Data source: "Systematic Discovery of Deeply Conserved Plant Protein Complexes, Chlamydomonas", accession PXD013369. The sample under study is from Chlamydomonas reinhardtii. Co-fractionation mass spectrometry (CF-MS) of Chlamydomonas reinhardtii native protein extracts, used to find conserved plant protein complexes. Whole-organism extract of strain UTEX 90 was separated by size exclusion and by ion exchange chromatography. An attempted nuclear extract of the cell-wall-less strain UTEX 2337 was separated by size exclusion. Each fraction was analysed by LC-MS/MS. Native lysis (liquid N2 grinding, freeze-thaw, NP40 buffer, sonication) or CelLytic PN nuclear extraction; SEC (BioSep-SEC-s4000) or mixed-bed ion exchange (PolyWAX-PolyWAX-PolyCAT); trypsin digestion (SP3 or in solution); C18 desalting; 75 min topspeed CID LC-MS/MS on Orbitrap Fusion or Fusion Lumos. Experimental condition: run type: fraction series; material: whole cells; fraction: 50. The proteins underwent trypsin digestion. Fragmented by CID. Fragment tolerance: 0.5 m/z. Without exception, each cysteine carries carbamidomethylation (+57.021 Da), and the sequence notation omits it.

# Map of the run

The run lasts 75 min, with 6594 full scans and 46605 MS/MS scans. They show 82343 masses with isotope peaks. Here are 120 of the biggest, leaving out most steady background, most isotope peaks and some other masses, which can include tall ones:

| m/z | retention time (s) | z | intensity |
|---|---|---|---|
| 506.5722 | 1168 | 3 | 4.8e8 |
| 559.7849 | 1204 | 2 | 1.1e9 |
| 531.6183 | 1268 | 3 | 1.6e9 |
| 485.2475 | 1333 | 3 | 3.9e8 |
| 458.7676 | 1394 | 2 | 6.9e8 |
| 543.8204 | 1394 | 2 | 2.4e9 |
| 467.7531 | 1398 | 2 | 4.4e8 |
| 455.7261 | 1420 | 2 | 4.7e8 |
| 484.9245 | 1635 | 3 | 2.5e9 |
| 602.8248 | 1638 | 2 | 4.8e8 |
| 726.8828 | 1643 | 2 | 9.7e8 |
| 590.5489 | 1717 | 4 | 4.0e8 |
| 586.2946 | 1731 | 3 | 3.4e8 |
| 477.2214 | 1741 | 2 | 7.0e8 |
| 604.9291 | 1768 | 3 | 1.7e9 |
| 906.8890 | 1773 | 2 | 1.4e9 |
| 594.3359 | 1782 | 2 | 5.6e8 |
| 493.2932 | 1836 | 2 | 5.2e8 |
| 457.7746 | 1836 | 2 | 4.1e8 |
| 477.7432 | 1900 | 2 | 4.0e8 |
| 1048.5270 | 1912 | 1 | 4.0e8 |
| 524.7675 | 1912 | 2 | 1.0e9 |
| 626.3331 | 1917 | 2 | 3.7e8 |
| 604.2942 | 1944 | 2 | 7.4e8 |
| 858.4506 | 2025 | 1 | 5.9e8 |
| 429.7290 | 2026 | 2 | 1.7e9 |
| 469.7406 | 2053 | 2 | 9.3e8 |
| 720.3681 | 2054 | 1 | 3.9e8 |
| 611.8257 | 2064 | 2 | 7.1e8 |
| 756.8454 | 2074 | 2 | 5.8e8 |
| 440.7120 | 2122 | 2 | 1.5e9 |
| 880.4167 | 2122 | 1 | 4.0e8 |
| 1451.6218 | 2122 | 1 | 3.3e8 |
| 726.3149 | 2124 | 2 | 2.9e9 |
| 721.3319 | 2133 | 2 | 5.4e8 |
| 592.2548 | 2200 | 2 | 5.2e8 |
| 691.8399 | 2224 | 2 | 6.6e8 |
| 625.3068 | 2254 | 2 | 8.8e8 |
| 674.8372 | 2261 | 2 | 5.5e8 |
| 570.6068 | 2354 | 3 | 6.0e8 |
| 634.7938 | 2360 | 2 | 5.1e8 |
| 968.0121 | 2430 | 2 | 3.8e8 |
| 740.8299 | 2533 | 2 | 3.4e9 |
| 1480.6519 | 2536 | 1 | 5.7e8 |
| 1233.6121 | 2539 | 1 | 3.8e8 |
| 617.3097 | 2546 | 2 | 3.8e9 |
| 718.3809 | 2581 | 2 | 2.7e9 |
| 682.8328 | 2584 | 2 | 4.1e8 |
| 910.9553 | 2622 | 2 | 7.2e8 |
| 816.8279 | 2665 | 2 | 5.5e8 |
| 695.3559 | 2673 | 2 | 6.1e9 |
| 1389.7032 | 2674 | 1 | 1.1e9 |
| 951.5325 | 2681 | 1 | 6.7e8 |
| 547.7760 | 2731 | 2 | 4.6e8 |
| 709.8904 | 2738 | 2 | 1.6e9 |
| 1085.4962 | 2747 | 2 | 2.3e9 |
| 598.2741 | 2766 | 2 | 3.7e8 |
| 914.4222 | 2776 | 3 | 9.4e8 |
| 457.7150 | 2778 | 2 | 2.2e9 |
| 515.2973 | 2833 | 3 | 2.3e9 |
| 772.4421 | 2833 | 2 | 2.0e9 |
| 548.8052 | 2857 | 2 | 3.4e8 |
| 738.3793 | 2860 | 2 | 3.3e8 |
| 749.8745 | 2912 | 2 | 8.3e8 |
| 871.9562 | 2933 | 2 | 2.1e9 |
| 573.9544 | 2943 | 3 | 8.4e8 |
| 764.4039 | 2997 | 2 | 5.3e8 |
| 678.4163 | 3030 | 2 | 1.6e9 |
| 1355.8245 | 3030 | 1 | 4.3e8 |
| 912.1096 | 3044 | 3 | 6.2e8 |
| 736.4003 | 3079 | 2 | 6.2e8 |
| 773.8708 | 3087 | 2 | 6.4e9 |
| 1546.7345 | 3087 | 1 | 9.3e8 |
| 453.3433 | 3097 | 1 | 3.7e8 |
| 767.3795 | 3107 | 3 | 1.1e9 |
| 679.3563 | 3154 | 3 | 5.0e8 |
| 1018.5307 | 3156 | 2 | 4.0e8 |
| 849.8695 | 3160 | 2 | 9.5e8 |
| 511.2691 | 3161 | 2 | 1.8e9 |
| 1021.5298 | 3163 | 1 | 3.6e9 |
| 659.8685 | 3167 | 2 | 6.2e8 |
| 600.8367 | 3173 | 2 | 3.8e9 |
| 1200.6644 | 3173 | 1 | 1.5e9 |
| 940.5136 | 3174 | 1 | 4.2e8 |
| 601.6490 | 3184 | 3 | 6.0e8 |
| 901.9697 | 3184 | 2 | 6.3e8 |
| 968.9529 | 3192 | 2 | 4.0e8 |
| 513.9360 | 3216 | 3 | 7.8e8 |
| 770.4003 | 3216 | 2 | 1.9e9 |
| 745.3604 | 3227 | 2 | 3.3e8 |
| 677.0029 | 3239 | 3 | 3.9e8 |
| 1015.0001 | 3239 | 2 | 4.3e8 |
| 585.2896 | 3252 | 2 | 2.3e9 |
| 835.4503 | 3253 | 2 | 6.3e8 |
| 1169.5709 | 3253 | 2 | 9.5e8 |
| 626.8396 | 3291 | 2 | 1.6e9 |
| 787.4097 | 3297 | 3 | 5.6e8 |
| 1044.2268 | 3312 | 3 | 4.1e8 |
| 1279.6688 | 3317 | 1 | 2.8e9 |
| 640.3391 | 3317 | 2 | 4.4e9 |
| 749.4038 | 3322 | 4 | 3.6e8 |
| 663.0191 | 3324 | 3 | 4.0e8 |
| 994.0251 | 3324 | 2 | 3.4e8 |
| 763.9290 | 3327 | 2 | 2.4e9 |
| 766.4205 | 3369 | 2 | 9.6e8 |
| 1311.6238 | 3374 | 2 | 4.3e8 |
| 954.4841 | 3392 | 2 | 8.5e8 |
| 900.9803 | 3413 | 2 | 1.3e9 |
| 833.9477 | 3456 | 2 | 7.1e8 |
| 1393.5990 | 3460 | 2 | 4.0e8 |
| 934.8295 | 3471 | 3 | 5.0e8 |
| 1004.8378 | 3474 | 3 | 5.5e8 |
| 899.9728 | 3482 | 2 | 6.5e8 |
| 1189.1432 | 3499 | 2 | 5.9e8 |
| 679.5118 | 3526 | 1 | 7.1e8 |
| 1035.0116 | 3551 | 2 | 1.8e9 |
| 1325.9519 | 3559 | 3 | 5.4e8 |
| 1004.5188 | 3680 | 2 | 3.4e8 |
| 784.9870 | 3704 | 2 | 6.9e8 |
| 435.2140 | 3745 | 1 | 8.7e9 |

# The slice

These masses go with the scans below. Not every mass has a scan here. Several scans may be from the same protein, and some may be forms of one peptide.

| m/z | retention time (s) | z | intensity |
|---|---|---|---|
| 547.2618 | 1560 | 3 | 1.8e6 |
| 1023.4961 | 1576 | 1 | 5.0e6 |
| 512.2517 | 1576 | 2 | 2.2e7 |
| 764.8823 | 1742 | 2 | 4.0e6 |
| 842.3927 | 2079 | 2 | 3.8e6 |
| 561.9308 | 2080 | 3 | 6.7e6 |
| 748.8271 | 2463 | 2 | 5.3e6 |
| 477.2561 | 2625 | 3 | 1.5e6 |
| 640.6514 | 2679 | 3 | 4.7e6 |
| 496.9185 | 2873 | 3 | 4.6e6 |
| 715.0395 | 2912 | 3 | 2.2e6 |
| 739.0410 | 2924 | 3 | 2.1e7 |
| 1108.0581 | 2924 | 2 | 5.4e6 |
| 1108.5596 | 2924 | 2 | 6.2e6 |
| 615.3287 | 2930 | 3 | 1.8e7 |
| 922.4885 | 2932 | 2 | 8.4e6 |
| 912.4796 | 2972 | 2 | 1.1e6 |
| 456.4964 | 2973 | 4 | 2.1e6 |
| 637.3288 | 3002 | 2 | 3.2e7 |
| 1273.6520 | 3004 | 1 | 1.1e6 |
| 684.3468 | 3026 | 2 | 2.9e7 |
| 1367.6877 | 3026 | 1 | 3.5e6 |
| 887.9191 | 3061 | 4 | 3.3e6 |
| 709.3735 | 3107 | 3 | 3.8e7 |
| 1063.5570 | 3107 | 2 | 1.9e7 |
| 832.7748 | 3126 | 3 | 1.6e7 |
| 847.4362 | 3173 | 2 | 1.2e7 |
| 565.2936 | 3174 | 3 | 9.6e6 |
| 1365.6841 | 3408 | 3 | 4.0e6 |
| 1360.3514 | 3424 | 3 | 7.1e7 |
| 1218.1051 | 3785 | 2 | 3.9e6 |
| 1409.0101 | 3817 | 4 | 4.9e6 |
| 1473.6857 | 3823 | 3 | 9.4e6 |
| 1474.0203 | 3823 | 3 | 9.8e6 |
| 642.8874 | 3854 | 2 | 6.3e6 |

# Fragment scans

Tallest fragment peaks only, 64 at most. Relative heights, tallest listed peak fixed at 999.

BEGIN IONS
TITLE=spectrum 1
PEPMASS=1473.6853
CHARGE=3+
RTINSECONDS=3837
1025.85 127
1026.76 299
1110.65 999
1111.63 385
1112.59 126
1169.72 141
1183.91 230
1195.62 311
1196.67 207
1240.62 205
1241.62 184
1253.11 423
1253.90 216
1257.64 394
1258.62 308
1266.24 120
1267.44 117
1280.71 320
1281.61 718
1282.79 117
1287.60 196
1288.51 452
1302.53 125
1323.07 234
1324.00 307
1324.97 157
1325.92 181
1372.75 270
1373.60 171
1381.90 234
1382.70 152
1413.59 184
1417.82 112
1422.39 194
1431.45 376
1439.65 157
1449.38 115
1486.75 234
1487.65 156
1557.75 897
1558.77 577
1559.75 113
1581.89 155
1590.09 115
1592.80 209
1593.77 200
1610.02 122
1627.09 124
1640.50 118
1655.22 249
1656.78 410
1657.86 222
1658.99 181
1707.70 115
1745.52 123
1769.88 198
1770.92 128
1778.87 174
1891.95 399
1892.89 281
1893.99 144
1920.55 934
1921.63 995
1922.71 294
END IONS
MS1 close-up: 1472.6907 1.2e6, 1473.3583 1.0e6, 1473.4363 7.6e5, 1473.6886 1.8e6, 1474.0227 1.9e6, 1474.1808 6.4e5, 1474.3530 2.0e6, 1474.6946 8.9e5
Fragment matches:
y9+	1110.65
y9+ 13C	1111.63
b10+ or y10-NH3+	1240.62
y10+	1257.64
y10+ 13C	1258.62
y11+	1372.75
y11+ 13C	1373.60
b25++	1381.90
y25++	1413.59
b26-H2O++	1422.39
b26++	1431.45
y12+	1486.75
y12+ 13C	1487.65
y13+	1557.75
y13+ 13C	1558.77
y29++	1590.09
b14+	1592.80
b14+ 13C	1593.77
y14+	1656.78
y14+ 13C	1657.86
b15+	1707.70
y15+	1769.88
y15+ 13C	1770.92
b16+	1778.87
b17+	1891.95
b17+ 13C	1892.89
Assignment: TGHFGWEDYFGPVVDAITTGGDYYLVANDFPGYLETQFR picked at isotope +1
ID confidence: high
Source protein: Alpha-1,4 glucan phosphorylase (CHLRE_12g552200v5, A8IYK1)

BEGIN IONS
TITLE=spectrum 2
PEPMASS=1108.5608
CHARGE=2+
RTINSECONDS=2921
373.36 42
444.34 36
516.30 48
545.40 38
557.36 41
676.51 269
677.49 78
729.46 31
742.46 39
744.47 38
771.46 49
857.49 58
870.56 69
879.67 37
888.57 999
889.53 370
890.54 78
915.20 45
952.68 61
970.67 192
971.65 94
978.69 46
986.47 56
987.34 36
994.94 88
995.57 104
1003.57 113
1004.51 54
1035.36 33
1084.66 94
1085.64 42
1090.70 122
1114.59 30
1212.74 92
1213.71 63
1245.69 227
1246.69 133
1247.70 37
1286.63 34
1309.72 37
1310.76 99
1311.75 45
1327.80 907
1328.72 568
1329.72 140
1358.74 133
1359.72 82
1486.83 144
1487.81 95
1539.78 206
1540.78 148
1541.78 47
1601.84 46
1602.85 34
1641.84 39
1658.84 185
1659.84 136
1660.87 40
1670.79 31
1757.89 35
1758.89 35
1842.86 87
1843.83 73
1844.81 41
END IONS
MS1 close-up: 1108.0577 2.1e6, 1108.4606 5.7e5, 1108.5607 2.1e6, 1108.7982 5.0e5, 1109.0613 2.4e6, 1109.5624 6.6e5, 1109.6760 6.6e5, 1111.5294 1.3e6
Fragment matches:
y3+	373.36
y5+	545.40
b5+	557.36
y6+	676.51
y6+ 13C	677.49
b7+	729.46
b8+	857.49
y16++	879.67
y8+	888.57
y8+ 13C	889.53
y17++	915.20
b9-H2O+	952.68
b9+	970.67
b9+ 13C	971.65
y18++	994.94
y9+	1003.57
y9+ 13C	1004.51
b10+	1084.66
b10+ 13C	1085.64
y10-NH3+	1114.59
b11+	1212.74
b11+ 13C	1213.71
y11+	1245.69
y11+ 13C	1246.69
b12-H2O+	1309.72
b12-NH3+	1310.76
b12-NH3+ 13C	1311.75
b12+	1327.80
b12+ 13C	1328.72
y12+	1358.74
y12+ 13C	1359.72
y13+	1486.83
y13+ 13C	1487.81
b14+	1539.78
b14+ 13C	1540.78
y14+	1601.84
y14+ 13C	1602.85
y15-NH3+	1641.84
y15+	1658.84
y15+ 13C	1659.84
b15+	1670.79
y16+	1757.89
y16+ 13C	1758.89
b17+	1842.86
b17+ 13C	1843.83
Assignment: LICAVGDKINQDPDMGDLLK picked at isotope +1
ID confidence: very high
Source protein: Alpha-1,4 glucan phosphorylase (CHLRE_12g552200v5, A8IYK1)

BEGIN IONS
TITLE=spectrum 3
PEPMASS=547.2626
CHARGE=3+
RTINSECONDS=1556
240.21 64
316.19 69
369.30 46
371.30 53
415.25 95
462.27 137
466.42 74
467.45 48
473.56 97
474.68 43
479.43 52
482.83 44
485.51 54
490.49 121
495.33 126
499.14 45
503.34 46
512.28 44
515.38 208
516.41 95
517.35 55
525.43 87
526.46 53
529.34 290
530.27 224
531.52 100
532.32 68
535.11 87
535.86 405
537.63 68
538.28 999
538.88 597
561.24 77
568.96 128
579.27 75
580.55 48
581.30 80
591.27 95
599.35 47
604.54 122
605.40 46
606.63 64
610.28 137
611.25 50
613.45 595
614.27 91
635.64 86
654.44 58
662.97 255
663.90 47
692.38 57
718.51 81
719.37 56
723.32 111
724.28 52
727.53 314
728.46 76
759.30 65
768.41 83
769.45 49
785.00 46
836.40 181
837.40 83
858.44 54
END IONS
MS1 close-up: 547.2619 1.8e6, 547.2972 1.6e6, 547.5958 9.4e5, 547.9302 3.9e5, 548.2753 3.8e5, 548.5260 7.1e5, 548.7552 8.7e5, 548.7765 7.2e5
Fragment matches:
b3+	316.19
b4+	415.25
y3+	462.27
b9++	525.43
y4+	591.27
y9-H2O++	604.54
y9++	613.45
y10++	662.97
y5+	692.38
y11-H2O++	718.51
y11++	727.53
y12++	785.00
Assignment: ADEVYKNQTEWTR
ID confidence: very high
Source protein: Alpha-1,4 glucan phosphorylase (CHLRE_12g552200v5, A8IYK1)

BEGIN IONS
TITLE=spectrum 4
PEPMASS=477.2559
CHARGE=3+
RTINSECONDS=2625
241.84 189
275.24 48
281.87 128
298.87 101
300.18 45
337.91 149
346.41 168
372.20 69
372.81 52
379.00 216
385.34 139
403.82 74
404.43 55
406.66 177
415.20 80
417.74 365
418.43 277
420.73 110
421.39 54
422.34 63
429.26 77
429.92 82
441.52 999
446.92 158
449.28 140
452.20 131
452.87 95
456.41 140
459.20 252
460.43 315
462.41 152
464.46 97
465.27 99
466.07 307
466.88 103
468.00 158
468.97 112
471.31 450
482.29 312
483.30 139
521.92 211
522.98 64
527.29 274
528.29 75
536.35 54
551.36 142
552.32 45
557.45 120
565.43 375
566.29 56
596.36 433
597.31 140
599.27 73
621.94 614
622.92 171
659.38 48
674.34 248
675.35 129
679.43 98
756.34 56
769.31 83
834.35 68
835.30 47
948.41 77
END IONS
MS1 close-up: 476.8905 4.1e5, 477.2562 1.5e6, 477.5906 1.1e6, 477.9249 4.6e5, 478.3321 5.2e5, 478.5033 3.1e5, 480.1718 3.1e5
Fragment matches:
y4++	241.84
y5++	298.87
b5++	337.91
y6++	379.00
y3+	385.34
b6++	417.74
y7++	452.20
b3+	456.41
y4-NH3+	465.27
precursor-H2O+++	471.31
y4+	482.29
y4+ 13C	483.30
b4+	527.29
b4+ 13C	528.29
y5+	596.36
y5+ 13C	597.31
b5+	674.34
b5+ 13C	675.35
y6+	756.34
b6+	834.35
b6+ 13C	835.30
b7+	948.41
Assignment: RWLAFCNPPLR
ID confidence: very high
Source protein: Alpha-1,4 glucan phosphorylase (CHLRE_12g552200v5, A8IYK1)

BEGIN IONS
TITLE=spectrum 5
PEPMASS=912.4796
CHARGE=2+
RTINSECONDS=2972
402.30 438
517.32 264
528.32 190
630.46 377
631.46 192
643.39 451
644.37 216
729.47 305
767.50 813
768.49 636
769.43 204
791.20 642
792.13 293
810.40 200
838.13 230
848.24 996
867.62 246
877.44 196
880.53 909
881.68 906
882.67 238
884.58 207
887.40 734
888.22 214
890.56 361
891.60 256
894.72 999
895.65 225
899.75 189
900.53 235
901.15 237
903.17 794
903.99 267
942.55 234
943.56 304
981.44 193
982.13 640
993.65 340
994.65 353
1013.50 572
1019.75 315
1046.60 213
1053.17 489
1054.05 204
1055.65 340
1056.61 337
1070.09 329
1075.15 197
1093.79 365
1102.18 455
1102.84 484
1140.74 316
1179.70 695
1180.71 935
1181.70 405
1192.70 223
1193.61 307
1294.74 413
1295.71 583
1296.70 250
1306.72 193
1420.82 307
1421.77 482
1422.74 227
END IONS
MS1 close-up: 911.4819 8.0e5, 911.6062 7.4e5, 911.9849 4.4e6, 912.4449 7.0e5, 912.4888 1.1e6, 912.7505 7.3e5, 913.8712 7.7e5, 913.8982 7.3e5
Fragment matches:
y3+	402.30
y4+	517.32
y5+	630.46
y5+ 13C	631.46
b6+	644.37
y6+	767.50
y14++	848.24
y7+	880.53
precursor-H2O++	903.17
b8+	943.56
y8+	993.65
y9+	1179.70
b10+	1193.61
y10+	1294.74
b11+	1306.72
b12+	1421.77
b12+ 13C	1422.74
Assignment: KLGN(+0.98)DDWILHLDNLR picked at isotope +1
ID confidence: high
Source protein: Alpha-1,4 glucan phosphorylase (CHLRE_12g552200v5, A8IYK1)

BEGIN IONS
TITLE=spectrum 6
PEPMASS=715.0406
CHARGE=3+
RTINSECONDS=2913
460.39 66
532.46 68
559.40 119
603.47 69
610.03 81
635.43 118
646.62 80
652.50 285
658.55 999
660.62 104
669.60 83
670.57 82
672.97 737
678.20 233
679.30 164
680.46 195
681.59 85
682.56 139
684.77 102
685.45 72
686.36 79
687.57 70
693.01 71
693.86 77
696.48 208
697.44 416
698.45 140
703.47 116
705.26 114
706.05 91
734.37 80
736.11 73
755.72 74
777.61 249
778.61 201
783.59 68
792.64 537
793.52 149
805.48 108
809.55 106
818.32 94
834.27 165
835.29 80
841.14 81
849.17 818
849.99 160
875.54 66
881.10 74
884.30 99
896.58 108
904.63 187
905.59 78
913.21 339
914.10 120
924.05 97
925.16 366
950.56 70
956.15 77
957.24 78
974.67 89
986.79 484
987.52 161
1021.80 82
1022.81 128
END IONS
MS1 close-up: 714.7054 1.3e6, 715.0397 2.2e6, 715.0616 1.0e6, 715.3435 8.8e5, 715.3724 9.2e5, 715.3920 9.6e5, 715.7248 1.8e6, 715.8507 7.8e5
Fragment matches:
b5+	559.40
y5+	635.43
y12++	678.20
b13++	705.26
y6+	734.37
y14++	792.64
y7+	805.48
y15++	849.17
y16++	913.21
y17++	986.79
Assignment: VAFQLNDTHPTIAVAELM(+15.99)R picked at isotope +1
ID confidence: high
Source protein: Alpha-1,4 glucan phosphorylase (CHLRE_12g552200v5, A8IYK1)

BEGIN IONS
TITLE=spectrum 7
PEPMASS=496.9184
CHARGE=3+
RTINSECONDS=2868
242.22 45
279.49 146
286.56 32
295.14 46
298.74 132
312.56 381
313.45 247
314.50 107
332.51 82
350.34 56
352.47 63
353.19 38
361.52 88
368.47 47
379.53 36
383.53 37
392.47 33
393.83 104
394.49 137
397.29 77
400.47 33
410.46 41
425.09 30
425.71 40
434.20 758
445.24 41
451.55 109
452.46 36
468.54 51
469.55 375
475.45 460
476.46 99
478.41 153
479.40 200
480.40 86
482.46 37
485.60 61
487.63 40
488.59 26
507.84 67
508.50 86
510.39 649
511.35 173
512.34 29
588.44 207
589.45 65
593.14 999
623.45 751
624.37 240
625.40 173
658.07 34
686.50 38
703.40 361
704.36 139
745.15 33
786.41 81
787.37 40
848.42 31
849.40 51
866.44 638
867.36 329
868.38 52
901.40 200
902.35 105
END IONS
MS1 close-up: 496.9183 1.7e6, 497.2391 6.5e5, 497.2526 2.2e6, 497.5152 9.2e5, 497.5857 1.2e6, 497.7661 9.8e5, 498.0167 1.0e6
Fragment matches:
b5++	312.56
y5++	352.47
y2+	361.52
b6++	393.83
b3+	397.29
y6++	434.20
b7++	451.55
y3+	475.45
y3+ 13C	476.46
b8++	507.84
b4+	510.39
b4+ 13C	511.35
y4+	588.44
y4+ 13C	589.45
b5+	623.45
b5+ 13C	624.37
b10++	658.07
y5+	703.40
y5+ 13C	704.36
b6+	786.41
b6+ 13C	787.37
y6+	866.44
y6+ 13C	867.36
b7+	901.40
b7+ 13C	902.35
Assignment: HMQIIYDINWR
ID confidence: very high
Source protein: Alpha-1,4 glucan phosphorylase (CHLRE_12g552200v5, A8IYK1)

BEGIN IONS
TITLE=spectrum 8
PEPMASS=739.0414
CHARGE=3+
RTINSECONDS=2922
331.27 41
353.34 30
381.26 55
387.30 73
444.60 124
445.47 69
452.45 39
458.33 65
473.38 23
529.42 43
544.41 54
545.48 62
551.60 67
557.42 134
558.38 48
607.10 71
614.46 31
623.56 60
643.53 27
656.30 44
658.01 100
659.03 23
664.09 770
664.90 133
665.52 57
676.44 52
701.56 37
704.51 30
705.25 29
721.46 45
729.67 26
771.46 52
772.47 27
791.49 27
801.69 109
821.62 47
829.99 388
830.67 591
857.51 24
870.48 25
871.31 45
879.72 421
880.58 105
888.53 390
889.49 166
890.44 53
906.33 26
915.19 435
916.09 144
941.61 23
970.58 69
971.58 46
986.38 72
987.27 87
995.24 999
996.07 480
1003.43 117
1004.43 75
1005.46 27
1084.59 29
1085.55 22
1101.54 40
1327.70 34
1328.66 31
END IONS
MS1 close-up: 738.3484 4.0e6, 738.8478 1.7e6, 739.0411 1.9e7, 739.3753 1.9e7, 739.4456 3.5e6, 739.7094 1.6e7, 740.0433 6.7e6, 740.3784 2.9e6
Fragment matches:
b3+	387.30
y8++	444.60
b4+	458.33
y5+	545.48
b5+	557.42
b5+ 13C	558.38
b11++	607.10
y11++	623.56
y18-H2O+++ or y18-NH3+++	658.01
y18+++ or b12++	664.09
y6+	676.44
y7+	791.49
y14++	801.69
y15++	829.99
b8+	857.51
y16++	879.72
y8+	888.53
y8+ 13C	889.49
y17++	915.19
b9+	970.58
b9+ 13C	971.58
y18++	995.24
y9+	1003.43
y9+ 13C	1004.43
b10+	1084.59
b10+ 13C	1085.55
b12+	1327.70
b12+ 13C	1328.66
Assignment: LICAVGDKINQDPDMGDLLK
ID confidence: very high
Source protein: Alpha-1,4 glucan phosphorylase (CHLRE_12g552200v5, A8IYK1)

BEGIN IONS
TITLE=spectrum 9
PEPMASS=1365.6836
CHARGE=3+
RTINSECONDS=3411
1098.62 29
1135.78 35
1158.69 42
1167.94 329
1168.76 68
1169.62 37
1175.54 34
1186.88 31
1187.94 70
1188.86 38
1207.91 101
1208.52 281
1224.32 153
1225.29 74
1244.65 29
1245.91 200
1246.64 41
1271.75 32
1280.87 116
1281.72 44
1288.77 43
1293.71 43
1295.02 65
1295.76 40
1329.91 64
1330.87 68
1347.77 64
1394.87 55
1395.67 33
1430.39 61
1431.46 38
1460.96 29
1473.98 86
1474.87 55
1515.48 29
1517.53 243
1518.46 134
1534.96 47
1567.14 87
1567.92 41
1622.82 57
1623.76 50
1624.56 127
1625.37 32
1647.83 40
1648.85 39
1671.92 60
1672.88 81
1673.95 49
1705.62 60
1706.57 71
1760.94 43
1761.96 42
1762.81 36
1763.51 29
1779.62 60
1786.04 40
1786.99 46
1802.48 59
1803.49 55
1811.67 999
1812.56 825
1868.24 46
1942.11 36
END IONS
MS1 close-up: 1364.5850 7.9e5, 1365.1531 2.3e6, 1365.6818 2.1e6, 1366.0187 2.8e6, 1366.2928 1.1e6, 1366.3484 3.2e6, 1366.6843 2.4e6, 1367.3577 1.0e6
Fragment matches:
y11+	1098.62
y23++	1167.94
y35+++	1207.91
y24++	1224.32
y36+++	1245.91
y25++	1280.87
y27++	1394.87
y28++	1430.39
y29++	1473.98
y30++	1517.53
y31++	1567.14
b15+	1647.83
b15+ 13C	1648.85
b16+	1760.94
b16+ 13C	1761.96
y35++	1811.67
Assignment: LVFLPDYNVSSAEVIIPATELSQHISTAGTEASGTSNM(+15.99)K picked at isotope +1
ID confidence: high
Source protein: Alpha-1,4 glucan phosphorylase (CHLRE_12g552200v5, A8IYK1)

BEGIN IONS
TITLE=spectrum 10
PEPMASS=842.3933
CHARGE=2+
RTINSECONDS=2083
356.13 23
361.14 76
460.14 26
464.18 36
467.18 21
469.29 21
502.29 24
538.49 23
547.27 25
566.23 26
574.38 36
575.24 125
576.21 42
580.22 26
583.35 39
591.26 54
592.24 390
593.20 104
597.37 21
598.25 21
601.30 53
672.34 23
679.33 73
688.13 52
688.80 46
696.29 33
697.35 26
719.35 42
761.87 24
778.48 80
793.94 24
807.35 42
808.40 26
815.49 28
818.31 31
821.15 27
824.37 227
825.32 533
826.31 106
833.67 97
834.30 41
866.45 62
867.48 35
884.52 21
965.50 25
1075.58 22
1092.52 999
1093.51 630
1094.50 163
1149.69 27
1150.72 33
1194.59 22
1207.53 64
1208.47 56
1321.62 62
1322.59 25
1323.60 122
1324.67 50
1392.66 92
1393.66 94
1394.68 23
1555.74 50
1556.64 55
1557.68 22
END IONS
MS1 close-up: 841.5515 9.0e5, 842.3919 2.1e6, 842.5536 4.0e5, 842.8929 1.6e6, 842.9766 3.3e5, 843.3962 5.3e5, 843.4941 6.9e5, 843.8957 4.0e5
Fragment matches:
y2+	361.14
b4-NH3+	460.14
b5-NH3+	575.24
b5-NH3+ 13C	576.21
y4+	591.26
b5+	592.24
b5+ 13C	593.20
b6-NH3+	672.34
y5+	719.35
y12++	778.48
b7+	818.31
precursor-H2O++	833.67
y6+	866.45
y6+ 13C	867.48
b8+	965.50
y8+	1092.52
b10+	1194.59
y9+	1207.53
y9+ 13C	1208.47
y10+	1321.62
y10+ 13C	1322.59
b11+	1323.60
b11+ 13C	1324.67
y11+	1392.66
y11+ 13C	1393.66
y12+	1555.74
y12+ 13C	1556.64
Assignment: KYANDPEFQTEWR
ID confidence: very high
Source protein: Alpha-1,4 glucan phosphorylase (CHLRE_12g552200v5, A8IYK1)

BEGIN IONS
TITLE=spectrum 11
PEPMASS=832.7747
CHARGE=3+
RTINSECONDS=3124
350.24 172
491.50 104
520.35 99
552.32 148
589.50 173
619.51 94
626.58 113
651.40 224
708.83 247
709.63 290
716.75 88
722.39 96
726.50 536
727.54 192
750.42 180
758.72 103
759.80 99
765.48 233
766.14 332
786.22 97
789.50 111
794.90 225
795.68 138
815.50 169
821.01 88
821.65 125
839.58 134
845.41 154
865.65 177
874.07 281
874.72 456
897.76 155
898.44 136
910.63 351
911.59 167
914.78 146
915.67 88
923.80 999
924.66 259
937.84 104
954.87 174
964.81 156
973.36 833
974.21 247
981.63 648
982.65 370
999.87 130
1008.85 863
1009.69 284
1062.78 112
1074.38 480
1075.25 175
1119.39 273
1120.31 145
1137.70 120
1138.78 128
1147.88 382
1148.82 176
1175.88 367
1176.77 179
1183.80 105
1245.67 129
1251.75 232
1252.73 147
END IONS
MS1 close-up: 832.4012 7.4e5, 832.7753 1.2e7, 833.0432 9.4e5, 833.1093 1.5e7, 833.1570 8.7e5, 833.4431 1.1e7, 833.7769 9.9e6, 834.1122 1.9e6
Fragment matches:
b3+	350.24
y9++	491.50
b5+	552.32
y5+	589.50
y12++	626.58
b6+	651.40
b14++ or b21+++	708.83
a7+	722.39
y6+	726.50
y6+ 13C	727.54
b7+	750.42
b15++	758.72
y23+++	789.50
y7+	839.58
y17++	874.07
y8+	910.63
y8+ 13C	911.59
y18++	923.80
b19++	954.87
y19++	973.36
y9+	981.63
y9+ 13C	982.65
y20++	1008.85
b21++ or y10-H2O+	1062.78
y21++	1074.38
b22++	1119.39
y11+	1137.70
y22++	1147.88
b23++	1175.88
b12+	1245.67
y12+	1251.75
y12+ 13C	1252.73
Assignment: MAFMAVVASHTVNGVAAIHSEIIK
ID confidence: very high
Source protein: Alpha-1,4 glucan phosphorylase (CHLRE_12g552200v5, A8IYK1)

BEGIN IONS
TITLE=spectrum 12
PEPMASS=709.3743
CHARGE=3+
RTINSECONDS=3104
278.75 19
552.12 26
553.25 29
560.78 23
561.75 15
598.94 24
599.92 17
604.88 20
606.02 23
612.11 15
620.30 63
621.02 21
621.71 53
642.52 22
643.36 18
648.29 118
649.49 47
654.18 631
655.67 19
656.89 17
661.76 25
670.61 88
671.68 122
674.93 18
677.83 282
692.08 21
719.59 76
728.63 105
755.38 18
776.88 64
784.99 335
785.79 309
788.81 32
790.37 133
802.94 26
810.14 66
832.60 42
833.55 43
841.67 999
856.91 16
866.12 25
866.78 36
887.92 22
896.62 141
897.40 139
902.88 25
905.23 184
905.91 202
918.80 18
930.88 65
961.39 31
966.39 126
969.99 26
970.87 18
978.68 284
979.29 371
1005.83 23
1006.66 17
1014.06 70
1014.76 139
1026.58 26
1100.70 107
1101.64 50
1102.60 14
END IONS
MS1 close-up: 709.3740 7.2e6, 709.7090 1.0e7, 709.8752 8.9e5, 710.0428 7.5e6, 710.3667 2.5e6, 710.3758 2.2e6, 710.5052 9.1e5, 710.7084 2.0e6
Fragment matches:
b15++	790.37
y16++	905.23
y17++	978.68
y18++	1014.06
b9+	1026.58
y10+	1100.70
y10+ 13C	1101.64
Assignment: VAFQLNDTHPTIAVAELMR
ID confidence: high
Source protein: Alpha-1,4 glucan phosphorylase (CHLRE_12g552200v5, A8IYK1)

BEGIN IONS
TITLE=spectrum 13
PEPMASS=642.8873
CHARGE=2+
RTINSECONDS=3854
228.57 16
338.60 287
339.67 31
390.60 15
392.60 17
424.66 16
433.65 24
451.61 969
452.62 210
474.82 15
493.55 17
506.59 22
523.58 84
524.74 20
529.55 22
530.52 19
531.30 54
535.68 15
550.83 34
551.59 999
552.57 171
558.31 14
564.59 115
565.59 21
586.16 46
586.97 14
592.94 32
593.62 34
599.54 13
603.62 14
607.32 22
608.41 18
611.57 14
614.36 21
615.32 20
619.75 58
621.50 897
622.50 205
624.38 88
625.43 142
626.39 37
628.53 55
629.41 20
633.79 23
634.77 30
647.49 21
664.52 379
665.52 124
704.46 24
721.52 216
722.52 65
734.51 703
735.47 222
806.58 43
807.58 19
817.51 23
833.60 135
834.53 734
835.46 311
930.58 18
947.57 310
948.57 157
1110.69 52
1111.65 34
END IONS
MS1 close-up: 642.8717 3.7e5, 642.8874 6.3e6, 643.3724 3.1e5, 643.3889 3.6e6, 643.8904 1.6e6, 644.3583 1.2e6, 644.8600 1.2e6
Fragment matches:
b3+ or y2+	338.60
y3+	451.61
y3+ 13C	452.62
b5+	551.59
b5+ 13C	552.57
y4+	564.59
y4+ 13C	565.59
y5+	621.50
y5+ 13C	622.50
b6-NH3+	647.49
b6+	664.52
b6+ 13C	665.52
b7-NH3+	704.46
b7+	721.52
b7+ 13C	722.52
y6+	734.51
y6+ 13C	735.47
a8+	806.58
b8-NH3+	817.51
y7+	833.60
b8+	834.53
b8+ 13C	835.46
y8+	947.57
y8+ 13C	948.57
b10+	1110.69
b10+ 13C	1111.65
Assignment: (-17.03)-QLLNVLGIIYR
ID confidence: very high
Source protein: Alpha-1,4 glucan phosphorylase (CHLRE_12g552200v5, A8IYK1)

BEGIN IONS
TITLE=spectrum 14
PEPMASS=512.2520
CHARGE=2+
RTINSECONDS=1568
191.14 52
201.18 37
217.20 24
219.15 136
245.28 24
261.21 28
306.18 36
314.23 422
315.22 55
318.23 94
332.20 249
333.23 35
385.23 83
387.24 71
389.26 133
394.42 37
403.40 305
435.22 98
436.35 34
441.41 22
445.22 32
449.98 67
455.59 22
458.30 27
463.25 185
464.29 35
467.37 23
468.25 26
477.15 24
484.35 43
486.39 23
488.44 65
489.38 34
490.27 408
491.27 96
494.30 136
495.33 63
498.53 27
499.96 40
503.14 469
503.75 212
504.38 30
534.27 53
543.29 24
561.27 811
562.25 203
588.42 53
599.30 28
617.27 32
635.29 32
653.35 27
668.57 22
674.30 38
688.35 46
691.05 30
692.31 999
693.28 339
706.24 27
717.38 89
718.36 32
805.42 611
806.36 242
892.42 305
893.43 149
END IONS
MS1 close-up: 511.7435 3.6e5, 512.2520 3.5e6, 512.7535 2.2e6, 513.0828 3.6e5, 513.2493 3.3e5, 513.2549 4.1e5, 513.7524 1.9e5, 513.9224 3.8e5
Fragment matches:
a2+	191.14
b2-H2O+	201.18
b2+	219.15
y3+	261.21
b3-H2O+	314.23
y4+	318.23
b3+	332.20
y5+	389.26
y9++	403.40
a4+	435.22
b4-H2O+	445.22
b4+	463.25
b4+ 13C	464.29
y6+	490.27
y6+ 13C	491.27
precursor-H2O++	503.14
b5+	534.27
y7-H2O+	543.29
y7+	561.27
y7+ 13C	562.25
b6-H2O+	617.27
b6+	635.29
y8-H2O+	674.30
b7-H2O+	688.35
y8+	692.31
y8+ 13C	693.28
y9+	805.42
y9+ 13C	806.36
y10+	892.42
y10+ 13C	893.43
Assignment: MSIMATAGGGK
ID confidence: very high
Source protein: Alpha-1,4 glucan phosphorylase (CHLRE_12g552200v5, A8IYK1)

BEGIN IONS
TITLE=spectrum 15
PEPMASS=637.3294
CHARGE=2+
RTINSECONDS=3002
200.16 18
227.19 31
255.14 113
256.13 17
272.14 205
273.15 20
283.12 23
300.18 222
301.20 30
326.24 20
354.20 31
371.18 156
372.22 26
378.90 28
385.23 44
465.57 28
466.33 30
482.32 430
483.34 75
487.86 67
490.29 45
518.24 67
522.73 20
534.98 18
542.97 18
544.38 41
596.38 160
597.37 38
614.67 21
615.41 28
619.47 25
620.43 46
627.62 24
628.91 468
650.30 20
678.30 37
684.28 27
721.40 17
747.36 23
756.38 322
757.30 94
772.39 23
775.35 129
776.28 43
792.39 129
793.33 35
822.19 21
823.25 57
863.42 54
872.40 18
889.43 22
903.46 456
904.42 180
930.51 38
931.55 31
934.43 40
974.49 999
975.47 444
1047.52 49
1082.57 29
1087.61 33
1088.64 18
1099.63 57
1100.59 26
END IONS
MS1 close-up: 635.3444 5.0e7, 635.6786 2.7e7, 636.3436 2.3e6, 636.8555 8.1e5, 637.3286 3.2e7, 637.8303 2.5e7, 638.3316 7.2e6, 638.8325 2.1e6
Against scan 4, this peptide measures about 156.10 Da lighter. The peaks in common include scan 4's y3+, y4+, y5+, y6+ and y6++. Shifted by that mass: that scan's b3+ to 300.18 (b2+ here), b4+ to 371.18 (b3+ here), b5+ to 518.24 (b4+ here), b6+ to 678.30 (b5+ here), b7+ to 792.39 (b6+ here).
Fragment matches:
a2+	272.14
b2+	300.18
b3+	371.18
b3+ 13C	372.22
y6++	378.90
y3+	385.23
y4+	482.32
y4+ 13C	483.34
y8++	487.86
a4+	490.29
b4+	518.24
y9++	544.38
y5+	596.38
y5+ 13C	597.37
a5+	650.30
b5+	678.30
y6+	756.38
y6+ 13C	757.30
b6-NH3+	775.35
b6-NH3+ 13C	776.28
b6+	792.39
b6+ 13C	793.33
b7-NH3+	872.40
b7+	889.43
y7+	903.46
y7+ 13C	904.42
y8+	974.49
y8+ 13C	975.47
b9-NH3+	1082.57
y9+	1087.61
y9+ 13C	1088.64
b9+	1099.63
b9+ 13C	1100.59
Assignment: WLAFCNPPLR
ID confidence: very high
Source protein: Alpha-1,4 glucan phosphorylase (CHLRE_12g552200v5, A8IYK1)

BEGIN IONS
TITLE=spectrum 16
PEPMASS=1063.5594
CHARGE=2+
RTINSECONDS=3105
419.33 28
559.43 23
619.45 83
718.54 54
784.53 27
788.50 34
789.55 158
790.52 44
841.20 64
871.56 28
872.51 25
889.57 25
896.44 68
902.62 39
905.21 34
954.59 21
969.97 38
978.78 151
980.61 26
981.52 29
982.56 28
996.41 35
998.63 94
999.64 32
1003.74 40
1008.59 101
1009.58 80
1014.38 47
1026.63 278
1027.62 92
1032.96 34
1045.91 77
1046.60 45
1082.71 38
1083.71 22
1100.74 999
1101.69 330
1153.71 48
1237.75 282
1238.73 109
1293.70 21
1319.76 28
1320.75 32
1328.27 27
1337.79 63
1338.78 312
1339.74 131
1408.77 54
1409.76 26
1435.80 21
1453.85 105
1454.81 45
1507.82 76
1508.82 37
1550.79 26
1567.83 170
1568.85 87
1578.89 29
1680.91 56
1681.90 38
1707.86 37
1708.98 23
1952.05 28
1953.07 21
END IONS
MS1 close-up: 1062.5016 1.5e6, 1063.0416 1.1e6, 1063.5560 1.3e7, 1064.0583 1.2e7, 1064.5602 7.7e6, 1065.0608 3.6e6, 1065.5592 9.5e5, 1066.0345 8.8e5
The same neutral mass as scan 12, in a different charge state and at about the same time. Shared peaks include that scan's b9+, y10+, y16++ and y17++.
Fragment matches:
y3+	419.33
b5+	559.43
y5+	619.45
y6+	718.54
y14++	784.53
b7+	788.50
y7+	789.55
y7+ 13C	790.52
y15++	841.20
b8-H2O+	871.56
b8+	889.57
y8+	902.62
y16++	905.21
y17++	978.78
a9+	998.63
y9+	1003.74
b9-H2O+	1008.59
b9+	1026.63
b9+ 13C	1027.62
y10-H2O+	1082.71
y10+	1100.74
y10+ 13C	1101.69
y11+	1237.75
y11+ 13C	1238.73
b12-H2O+	1319.76
b12+	1337.79
y12+	1338.78
y12+ 13C	1339.74
b13+	1408.77
b13+ 13C	1409.76
y13-H2O+	1435.80
y13+	1453.85
y13+ 13C	1454.81
b14+	1507.82
b14+ 13C	1508.82
y14+	1567.83
y14+ 13C	1568.85
b15+	1578.89
y15+	1680.91
y15+ 13C	1681.90
b16+	1707.86
b16+ 13C	1708.98
b18+	1952.05
b18+ 13C	1953.07
Assignment: VAFQLNDTHPTIAVAELMR
ID confidence: very high
Source protein: Alpha-1,4 glucan phosphorylase (CHLRE_12g552200v5, A8IYK1)

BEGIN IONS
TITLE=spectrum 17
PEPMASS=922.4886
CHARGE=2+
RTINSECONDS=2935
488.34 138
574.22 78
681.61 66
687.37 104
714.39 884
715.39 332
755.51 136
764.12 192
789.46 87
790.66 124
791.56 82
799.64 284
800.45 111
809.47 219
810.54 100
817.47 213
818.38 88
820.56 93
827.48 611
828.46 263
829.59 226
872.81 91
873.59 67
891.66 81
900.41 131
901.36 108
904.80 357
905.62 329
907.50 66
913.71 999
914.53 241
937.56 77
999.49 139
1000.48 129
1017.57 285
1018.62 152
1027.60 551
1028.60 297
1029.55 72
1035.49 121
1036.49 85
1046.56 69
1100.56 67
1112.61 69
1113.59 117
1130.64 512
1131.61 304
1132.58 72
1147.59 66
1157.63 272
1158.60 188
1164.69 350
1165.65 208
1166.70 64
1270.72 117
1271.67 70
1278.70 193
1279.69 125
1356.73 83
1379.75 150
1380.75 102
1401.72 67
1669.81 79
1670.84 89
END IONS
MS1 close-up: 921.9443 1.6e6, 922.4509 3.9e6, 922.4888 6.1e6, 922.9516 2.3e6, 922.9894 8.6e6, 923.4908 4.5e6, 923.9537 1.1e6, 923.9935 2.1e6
Fragment matches:
y4+	488.34
y12-H2O++	681.61
y6+	714.39
y6+ 13C	715.39
y13++	764.12
a7+	789.46
y14++	799.64
y7-H2O+	809.47
y7-H2O+ 13C	810.54
b7+	817.47
b7+ 13C	818.38
y7+	827.48
y7+ 13C	828.46
b8-H2O+	900.41
precursor-H2O++	913.71
b9-H2O+	999.49
b9+	1017.57
b9+ 13C	1018.62
y9+	1027.60
y9+ 13C	1028.60
b10-H2O+	1112.61
b10-NH3+	1113.59
b10+	1130.64
b10+ 13C	1131.61
y10-NH3+	1147.59
y10+	1164.69
y10+ 13C	1165.65
y11+	1278.70
y11+ 13C	1279.69
b12+	1356.73
y12+	1379.75
y12+ 13C	1380.75
b15+	1669.81
b15+ 13C	1670.84
Assignment: VFAFTNHTVLPEALER
ID confidence: very high
Source protein: Alpha-1,4 glucan phosphorylase (CHLRE_12g552200v5, A8IYK1)

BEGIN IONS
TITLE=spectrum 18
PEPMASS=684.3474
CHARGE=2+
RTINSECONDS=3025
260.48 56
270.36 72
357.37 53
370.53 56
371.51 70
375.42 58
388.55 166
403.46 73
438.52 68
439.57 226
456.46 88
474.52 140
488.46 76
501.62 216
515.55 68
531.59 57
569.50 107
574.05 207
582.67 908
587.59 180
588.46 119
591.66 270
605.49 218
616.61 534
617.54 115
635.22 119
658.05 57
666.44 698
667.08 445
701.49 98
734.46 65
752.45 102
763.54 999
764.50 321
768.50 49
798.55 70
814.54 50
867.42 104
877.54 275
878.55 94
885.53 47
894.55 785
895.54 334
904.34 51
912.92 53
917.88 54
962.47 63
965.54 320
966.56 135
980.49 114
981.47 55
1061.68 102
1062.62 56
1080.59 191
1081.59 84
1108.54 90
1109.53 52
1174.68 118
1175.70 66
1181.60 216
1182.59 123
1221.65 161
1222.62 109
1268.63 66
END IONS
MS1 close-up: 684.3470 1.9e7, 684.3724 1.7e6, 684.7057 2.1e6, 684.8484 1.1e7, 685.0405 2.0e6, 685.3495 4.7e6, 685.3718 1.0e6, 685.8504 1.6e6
Fragment matches:
b3-H2O+	270.36
a4+	375.42
y3+	388.55
b4+	403.46
b5-H2O+	456.46
b5+ or y8-H2O++	474.52
y4+	501.62
y10++	591.66
b6+	605.49
y5+	616.61
y5+ 13C	617.54
y11++	635.22
b7-H2O+	734.46
b7+	752.45
y6+	763.54
y6+ 13C	764.50
b8+	867.42
y7-NH3+	877.54
y7-NH3+ 13C	878.55
y7+	894.55
y7+ 13C	895.54
b9-H2O+	962.47
y8+	965.54
y8+ 13C	966.56
b9+	980.49
b9+ 13C	981.47
y9+	1080.59
y9+ 13C	1081.59
b10+	1108.54
b10+ 13C	1109.53
y10+	1181.60
y10+ 13C	1182.59
b11+	1221.65
b11+ 13C	1222.62
y11+	1268.63
Assignment: VSTDAMFDIQIK
ID confidence: very high
Source protein: Alpha-1,4 glucan phosphorylase (CHLRE_12g552200v5, A8IYK1)

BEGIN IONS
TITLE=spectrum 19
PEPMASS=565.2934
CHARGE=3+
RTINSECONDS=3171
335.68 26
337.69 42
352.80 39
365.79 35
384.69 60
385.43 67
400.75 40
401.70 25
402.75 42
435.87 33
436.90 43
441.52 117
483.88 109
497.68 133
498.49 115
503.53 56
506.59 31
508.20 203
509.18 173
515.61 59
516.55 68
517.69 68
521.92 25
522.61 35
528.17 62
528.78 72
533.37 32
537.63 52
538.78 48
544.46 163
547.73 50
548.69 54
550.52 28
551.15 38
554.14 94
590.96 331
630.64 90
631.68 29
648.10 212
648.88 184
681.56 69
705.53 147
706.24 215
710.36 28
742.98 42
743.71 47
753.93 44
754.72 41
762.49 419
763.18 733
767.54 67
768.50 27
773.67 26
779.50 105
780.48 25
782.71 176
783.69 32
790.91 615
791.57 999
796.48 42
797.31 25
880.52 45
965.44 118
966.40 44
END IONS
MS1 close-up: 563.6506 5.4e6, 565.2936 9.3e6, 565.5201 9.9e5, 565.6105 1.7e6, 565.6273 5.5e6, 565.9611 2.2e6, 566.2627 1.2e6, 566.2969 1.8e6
Fragment matches:
y8++	497.68
y10++	648.10
y11++	705.53
y12++	762.49
y6+	767.54
y6+ 13C	768.50
y13++	790.91
y7+	880.52
Assignment: LGNDDWILHLDNLR
ID confidence: very high
Source protein: Alpha-1,4 glucan phosphorylase (CHLRE_12g552200v5, A8IYK1)

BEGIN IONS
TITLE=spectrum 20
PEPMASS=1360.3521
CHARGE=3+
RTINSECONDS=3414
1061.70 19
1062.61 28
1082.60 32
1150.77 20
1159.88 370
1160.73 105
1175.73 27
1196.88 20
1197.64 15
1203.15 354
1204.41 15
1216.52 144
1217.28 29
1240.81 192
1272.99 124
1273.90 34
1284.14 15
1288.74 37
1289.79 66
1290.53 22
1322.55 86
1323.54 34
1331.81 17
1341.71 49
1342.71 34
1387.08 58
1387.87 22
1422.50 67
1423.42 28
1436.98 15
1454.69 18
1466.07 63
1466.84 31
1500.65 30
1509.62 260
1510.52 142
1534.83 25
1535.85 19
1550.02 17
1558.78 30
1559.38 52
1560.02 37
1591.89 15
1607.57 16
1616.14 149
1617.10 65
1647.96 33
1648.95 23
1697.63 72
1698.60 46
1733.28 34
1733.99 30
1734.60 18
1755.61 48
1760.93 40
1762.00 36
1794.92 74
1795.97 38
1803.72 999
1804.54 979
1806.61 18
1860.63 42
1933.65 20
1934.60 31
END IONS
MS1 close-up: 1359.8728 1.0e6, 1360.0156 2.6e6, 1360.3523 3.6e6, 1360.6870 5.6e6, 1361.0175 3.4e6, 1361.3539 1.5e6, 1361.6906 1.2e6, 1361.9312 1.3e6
Fragment matches:
y11+	1082.60
y23++	1159.88
y35+++	1203.15
y24++	1216.52
y36+++	1240.81
y25++	1272.99
b12-H2O+	1288.74
y26++	1322.55
y14+	1341.71
y14+ 13C	1342.71
y27++	1387.08
y30++	1509.62
b14+	1534.83
b14+ 13C	1535.85
y31++	1559.38
y32++	1616.14
b15+	1647.96
b15+ 13C	1648.95
y34++	1755.61
b16+	1760.93
b16+ 13C	1762.00
y35++	1803.72
y36++	1860.63
Assignment: LVFLPDYNVSSAEVIIPATELSQ(+0.98)HISTAGTEASGTSNMK
ID confidence: moderate
Other contenders: LVFLPDYNVSSAEVIIPATELSQHISTAGTEASGTSNMK picked at isotope +1 (very low); LVFLPDYNVSSAEVIIPATELSQHISTAGTEASGTSN(+0.98)MK (very low)
A deamidated peptide is hard to tell from a heavier isotope of the unmodified one.
Source protein: Alpha-1,4 glucan phosphorylase (CHLRE_12g552200v5, A8IYK1)

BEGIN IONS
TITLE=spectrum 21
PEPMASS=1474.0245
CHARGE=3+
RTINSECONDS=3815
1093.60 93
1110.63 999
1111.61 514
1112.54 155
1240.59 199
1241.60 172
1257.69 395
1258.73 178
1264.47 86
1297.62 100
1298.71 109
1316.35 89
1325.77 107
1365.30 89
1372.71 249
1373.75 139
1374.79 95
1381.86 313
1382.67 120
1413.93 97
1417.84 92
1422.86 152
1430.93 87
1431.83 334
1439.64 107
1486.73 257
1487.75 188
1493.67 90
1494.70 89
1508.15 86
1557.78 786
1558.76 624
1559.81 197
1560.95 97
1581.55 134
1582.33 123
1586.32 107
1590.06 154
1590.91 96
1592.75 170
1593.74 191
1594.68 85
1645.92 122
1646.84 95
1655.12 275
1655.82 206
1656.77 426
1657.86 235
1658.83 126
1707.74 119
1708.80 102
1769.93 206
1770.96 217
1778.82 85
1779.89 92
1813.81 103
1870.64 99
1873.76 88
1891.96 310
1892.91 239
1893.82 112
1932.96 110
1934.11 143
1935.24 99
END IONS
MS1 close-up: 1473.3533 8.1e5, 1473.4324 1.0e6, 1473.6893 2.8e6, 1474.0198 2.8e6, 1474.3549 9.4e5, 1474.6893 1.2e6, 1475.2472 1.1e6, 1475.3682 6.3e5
Fragment matches:
y9-NH3+ or b9+	1093.60
y9+	1110.63
y9+ 13C	1111.61
b10+	1240.59
b10+ 13C	1241.60
y10+	1257.69
y10+ 13C	1258.73
y22++	1264.47
b11+	1297.62
y11+	1372.71
y11+ 13C	1373.75
b25++	1381.86
y25++	1413.93
y12+	1486.73
y12+ 13C	1487.75
b13+	1493.67
b13+ 13C	1494.70
y13+	1557.78
y13+ 13C	1558.76
b29++ or y29-NH3++	1581.55
y29++	1590.06
b14+	1592.75
b14+ 13C	1593.74
b30-H2O++	1645.92
y14+	1656.77
y14+ 13C	1657.86
b15+	1707.74
b15+ 13C	1708.80
y15+	1769.93
y15+ 13C	1770.96
b16+	1778.82
b16+ 13C	1779.89
b17+	1891.96
b17+ 13C	1892.91
y16+	1932.96
Assignment: TGHFGWEDYFGPVVDAITTGGDYYLVANDFPGYLETQFR picked at isotope +2
ID confidence: high
Other contenders: TGHFGWEDYFGPVVDAITTGGDYYLVAN(+0.98)DFPGYLETQFR picked at isotope +1 (very low)
A deamidated peptide is hard to tell from a heavier isotope of the unmodified one.
Source protein: Alpha-1,4 glucan phosphorylase (CHLRE_12g552200v5, A8IYK1)

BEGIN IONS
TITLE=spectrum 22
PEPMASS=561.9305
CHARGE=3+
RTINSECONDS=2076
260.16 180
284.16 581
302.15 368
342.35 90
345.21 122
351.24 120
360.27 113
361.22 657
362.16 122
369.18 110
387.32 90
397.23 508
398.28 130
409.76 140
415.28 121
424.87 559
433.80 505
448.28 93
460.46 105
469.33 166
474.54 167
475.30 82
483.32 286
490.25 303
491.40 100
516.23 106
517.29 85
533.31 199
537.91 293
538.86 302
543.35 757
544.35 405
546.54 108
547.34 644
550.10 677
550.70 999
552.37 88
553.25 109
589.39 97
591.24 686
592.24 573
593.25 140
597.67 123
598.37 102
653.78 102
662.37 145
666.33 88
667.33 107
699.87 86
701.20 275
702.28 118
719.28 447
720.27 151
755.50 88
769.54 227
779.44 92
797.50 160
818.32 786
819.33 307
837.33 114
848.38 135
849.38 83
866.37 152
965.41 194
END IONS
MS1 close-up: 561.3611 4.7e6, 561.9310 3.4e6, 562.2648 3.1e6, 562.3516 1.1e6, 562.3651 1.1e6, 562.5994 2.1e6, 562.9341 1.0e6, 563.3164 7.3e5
The same neutral mass as scan 10, in a different charge state and at about the same time. The peaks in common include scan 10's b7+, b8+, y2+, y4+, y5+ and y6+.
Fragment matches:
b3-H2O+ or b6++	345.21
y5++	360.27
y2+	361.22
y2+ 13C	362.16
b7++	409.76
y6++	433.80
b8++	483.32
y3+	490.25
y3+ 13C	491.40
b9++	547.34
y4+	591.24
b10++	597.67
b11++	662.37
y5+	719.28
y5+ 13C	720.27
b12++	755.50
b7+	818.32
b7+ 13C	819.33
y6+	866.37
b8+	965.41
Assignment: KYANDPEFQTEWR
ID confidence: very high
Source protein: Alpha-1,4 glucan phosphorylase (CHLRE_12g552200v5, A8IYK1)

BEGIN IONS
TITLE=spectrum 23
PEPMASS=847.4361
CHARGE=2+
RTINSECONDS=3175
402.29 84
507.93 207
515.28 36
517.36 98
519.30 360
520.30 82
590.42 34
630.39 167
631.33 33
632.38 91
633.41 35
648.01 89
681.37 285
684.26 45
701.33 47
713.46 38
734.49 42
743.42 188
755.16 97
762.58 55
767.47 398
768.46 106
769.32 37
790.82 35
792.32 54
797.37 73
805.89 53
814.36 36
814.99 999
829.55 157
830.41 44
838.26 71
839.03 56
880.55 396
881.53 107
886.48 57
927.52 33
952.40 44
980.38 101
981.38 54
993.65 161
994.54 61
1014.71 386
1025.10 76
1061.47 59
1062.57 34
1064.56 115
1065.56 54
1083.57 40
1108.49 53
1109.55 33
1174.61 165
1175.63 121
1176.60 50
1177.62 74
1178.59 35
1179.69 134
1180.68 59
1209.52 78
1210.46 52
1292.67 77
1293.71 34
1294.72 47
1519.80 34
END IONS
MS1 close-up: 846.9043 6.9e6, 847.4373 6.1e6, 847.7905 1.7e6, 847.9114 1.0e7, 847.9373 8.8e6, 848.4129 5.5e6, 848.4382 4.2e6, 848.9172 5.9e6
Same neutral mass as scan 19, at another charge and at about the same time. Recurring here: scan 19's y6+, y7+, y10++ and y12++.
Fragment matches:
y3+	402.29
b5+	515.28
y4+	517.36
y9++	590.42
y5+	630.39
y5+ 13C	631.33
y10++	648.01
b6-NH3+	684.26
b6+	701.33
y12++	762.58
y6+	767.47
y6+ 13C	768.46
b7-NH3+	797.37
b7+	814.36
y7+	880.55
y7+ 13C	881.53
b8+	927.52
y8+	993.65
y8+ 13C	994.54
b9+	1064.56
b9+ 13C	1065.56
b10+	1177.62
b10+ 13C	1178.59
y9+	1179.69
y9+ 13C	1180.68
b11+	1292.67
b11+ 13C	1293.71
y10+	1294.72
b13+	1519.80
Assignment: LGNDDWILHLDNLR
ID confidence: very high
Source protein: Alpha-1,4 glucan phosphorylase (CHLRE_12g552200v5, A8IYK1)

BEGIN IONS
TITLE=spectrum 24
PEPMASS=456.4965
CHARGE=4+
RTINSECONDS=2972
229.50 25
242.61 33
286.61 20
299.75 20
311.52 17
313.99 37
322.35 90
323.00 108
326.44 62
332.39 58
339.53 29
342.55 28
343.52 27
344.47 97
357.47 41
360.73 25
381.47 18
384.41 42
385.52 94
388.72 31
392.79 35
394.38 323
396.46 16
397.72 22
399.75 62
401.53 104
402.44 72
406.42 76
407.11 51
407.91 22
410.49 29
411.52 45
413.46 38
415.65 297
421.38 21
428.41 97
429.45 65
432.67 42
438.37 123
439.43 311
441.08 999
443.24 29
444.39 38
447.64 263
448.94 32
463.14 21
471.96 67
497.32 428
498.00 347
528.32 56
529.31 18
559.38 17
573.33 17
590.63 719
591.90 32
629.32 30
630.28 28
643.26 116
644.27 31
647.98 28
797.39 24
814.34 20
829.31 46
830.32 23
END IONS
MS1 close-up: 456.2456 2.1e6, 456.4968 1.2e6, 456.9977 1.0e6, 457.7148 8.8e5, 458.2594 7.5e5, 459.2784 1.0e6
Fragment matches:
b6++	322.35
y9+++	394.38
b7++	415.65
y7++	441.08
y8++	497.32
y9++	590.63
b6+	643.26
b6+ 13C	644.27
y10++	647.98
b7+	829.31
b7+ 13C	830.32
Assignment: KLGNDDWILHLDNLR picked at isotope +1
ID confidence: very high
Source protein: Alpha-1,4 glucan phosphorylase (CHLRE_12g552200v5, A8IYK1)

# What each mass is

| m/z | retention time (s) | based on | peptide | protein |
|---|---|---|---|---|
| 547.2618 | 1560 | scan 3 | ADEVYKNQTEWTR | Alpha-1,4 glucan phosphorylase (A8IYK1) |
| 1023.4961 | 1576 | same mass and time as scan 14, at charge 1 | MSIMATAGGGK | Alpha-1,4 glucan phosphorylase (A8IYK1) |
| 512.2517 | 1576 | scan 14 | MSIMATAGGGK | Alpha-1,4 glucan phosphorylase (A8IYK1) |
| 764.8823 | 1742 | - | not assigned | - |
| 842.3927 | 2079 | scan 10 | KYANDPEFQTEWR | Alpha-1,4 glucan phosphorylase (A8IYK1) |
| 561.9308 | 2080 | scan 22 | KYANDPEFQTEWR | Alpha-1,4 glucan phosphorylase (A8IYK1) |
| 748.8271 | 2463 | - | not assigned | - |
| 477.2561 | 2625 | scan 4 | RWLAFCNPPLR | Alpha-1,4 glucan phosphorylase (A8IYK1) |
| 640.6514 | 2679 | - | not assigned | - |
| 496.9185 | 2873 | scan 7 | HMQIIYDINWR | Alpha-1,4 glucan phosphorylase (A8IYK1) |
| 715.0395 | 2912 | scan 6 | VAFQLNDTHPTIAVAELM(+15.99)R picked at isotope +1 | Alpha-1,4 glucan phosphorylase (A8IYK1) |
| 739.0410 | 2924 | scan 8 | LICAVGDKINQDPDMGDLLK | Alpha-1,4 glucan phosphorylase (A8IYK1) |
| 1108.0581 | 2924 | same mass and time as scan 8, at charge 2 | LICAVGDKINQDPDMGDLLK | Alpha-1,4 glucan phosphorylase (A8IYK1) |
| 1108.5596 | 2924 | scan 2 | LICAVGDKINQDPDMGDLLK picked at isotope +1 | Alpha-1,4 glucan phosphorylase (A8IYK1) |
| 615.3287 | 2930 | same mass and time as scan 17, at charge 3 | VFAFTNHTVLPEALER | Alpha-1,4 glucan phosphorylase (A8IYK1) |
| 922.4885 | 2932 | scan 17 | VFAFTNHTVLPEALER | Alpha-1,4 glucan phosphorylase (A8IYK1) |
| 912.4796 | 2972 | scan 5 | KLGN(+0.98)DDWILHLDNLR picked at isotope +1 | Alpha-1,4 glucan phosphorylase (A8IYK1) |
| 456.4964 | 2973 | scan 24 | KLGNDDWILHLDNLR picked at isotope +1 | Alpha-1,4 glucan phosphorylase (A8IYK1) |
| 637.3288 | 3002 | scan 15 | WLAFCNPPLR | Alpha-1,4 glucan phosphorylase (A8IYK1) |
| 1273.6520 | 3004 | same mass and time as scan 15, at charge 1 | WLAFCNPPLR | Alpha-1,4 glucan phosphorylase (A8IYK1) |
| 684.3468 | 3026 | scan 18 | VSTDAMFDIQIK | Alpha-1,4 glucan phosphorylase (A8IYK1) |
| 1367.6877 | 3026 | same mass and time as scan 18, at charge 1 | VSTDAMFDIQIK | Alpha-1,4 glucan phosphorylase (A8IYK1) |
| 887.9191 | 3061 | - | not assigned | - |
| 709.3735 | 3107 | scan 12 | VAFQLNDTHPTIAVAELMR | Alpha-1,4 glucan phosphorylase (A8IYK1) |
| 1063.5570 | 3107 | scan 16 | VAFQLNDTHPTIAVAELMR | Alpha-1,4 glucan phosphorylase (A8IYK1) |
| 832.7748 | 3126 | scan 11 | MAFMAVVASHTVNGVAAIHSEIIK | Alpha-1,4 glucan phosphorylase (A8IYK1) |
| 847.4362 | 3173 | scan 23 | LGNDDWILHLDNLR | Alpha-1,4 glucan phosphorylase (A8IYK1) |
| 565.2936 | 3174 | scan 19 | LGNDDWILHLDNLR | Alpha-1,4 glucan phosphorylase (A8IYK1) |
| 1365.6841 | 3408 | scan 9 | LVFLPDYNVSSAEVIIPATELSQHISTAGTEASGTSNM(+15.99)K picked at isotope +1 | Alpha-1,4 glucan phosphorylase (A8IYK1) |
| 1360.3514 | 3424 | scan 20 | LVFLPDYNVSSAEVIIPATELSQ(+0.98)HISTAGTEASGTSNMK (uncertain) | Alpha-1,4 glucan phosphorylase (A8IYK1) |
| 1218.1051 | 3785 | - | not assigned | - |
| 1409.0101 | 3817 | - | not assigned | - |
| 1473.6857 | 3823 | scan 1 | TGHFGWEDYFGPVVDAITTGGDYYLVANDFPGYLETQFR picked at isotope +1 | Alpha-1,4 glucan phosphorylase (A8IYK1) |
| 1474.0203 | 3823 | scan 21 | TGHFGWEDYFGPVVDAITTGGDYYLVANDFPGYLETQFR picked at isotope +2 | Alpha-1,4 glucan phosphorylase (A8IYK1) |
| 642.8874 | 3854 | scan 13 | (-17.03)-QLLNVLGIIYR | Alpha-1,4 glucan phosphorylase (A8IYK1) |

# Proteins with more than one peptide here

- Scans 1, 2, 3, 4, 5, 6, 7, 8, 9, 10, 11, 12, 13, 14, 15, 16, 17, 18, 19, 20, 21, 22, 23 and 24: 16 peptides of Alpha-1,4 glucan phosphorylase (CHLRE_12g552200v5, A8IYK1). These scans cover residues 496-514, 534-549, 562-572, 606-629, 655-665, 671-685, 689-701, 723-734, 742-752, 791-849 and 912-974 of its 1010 residues.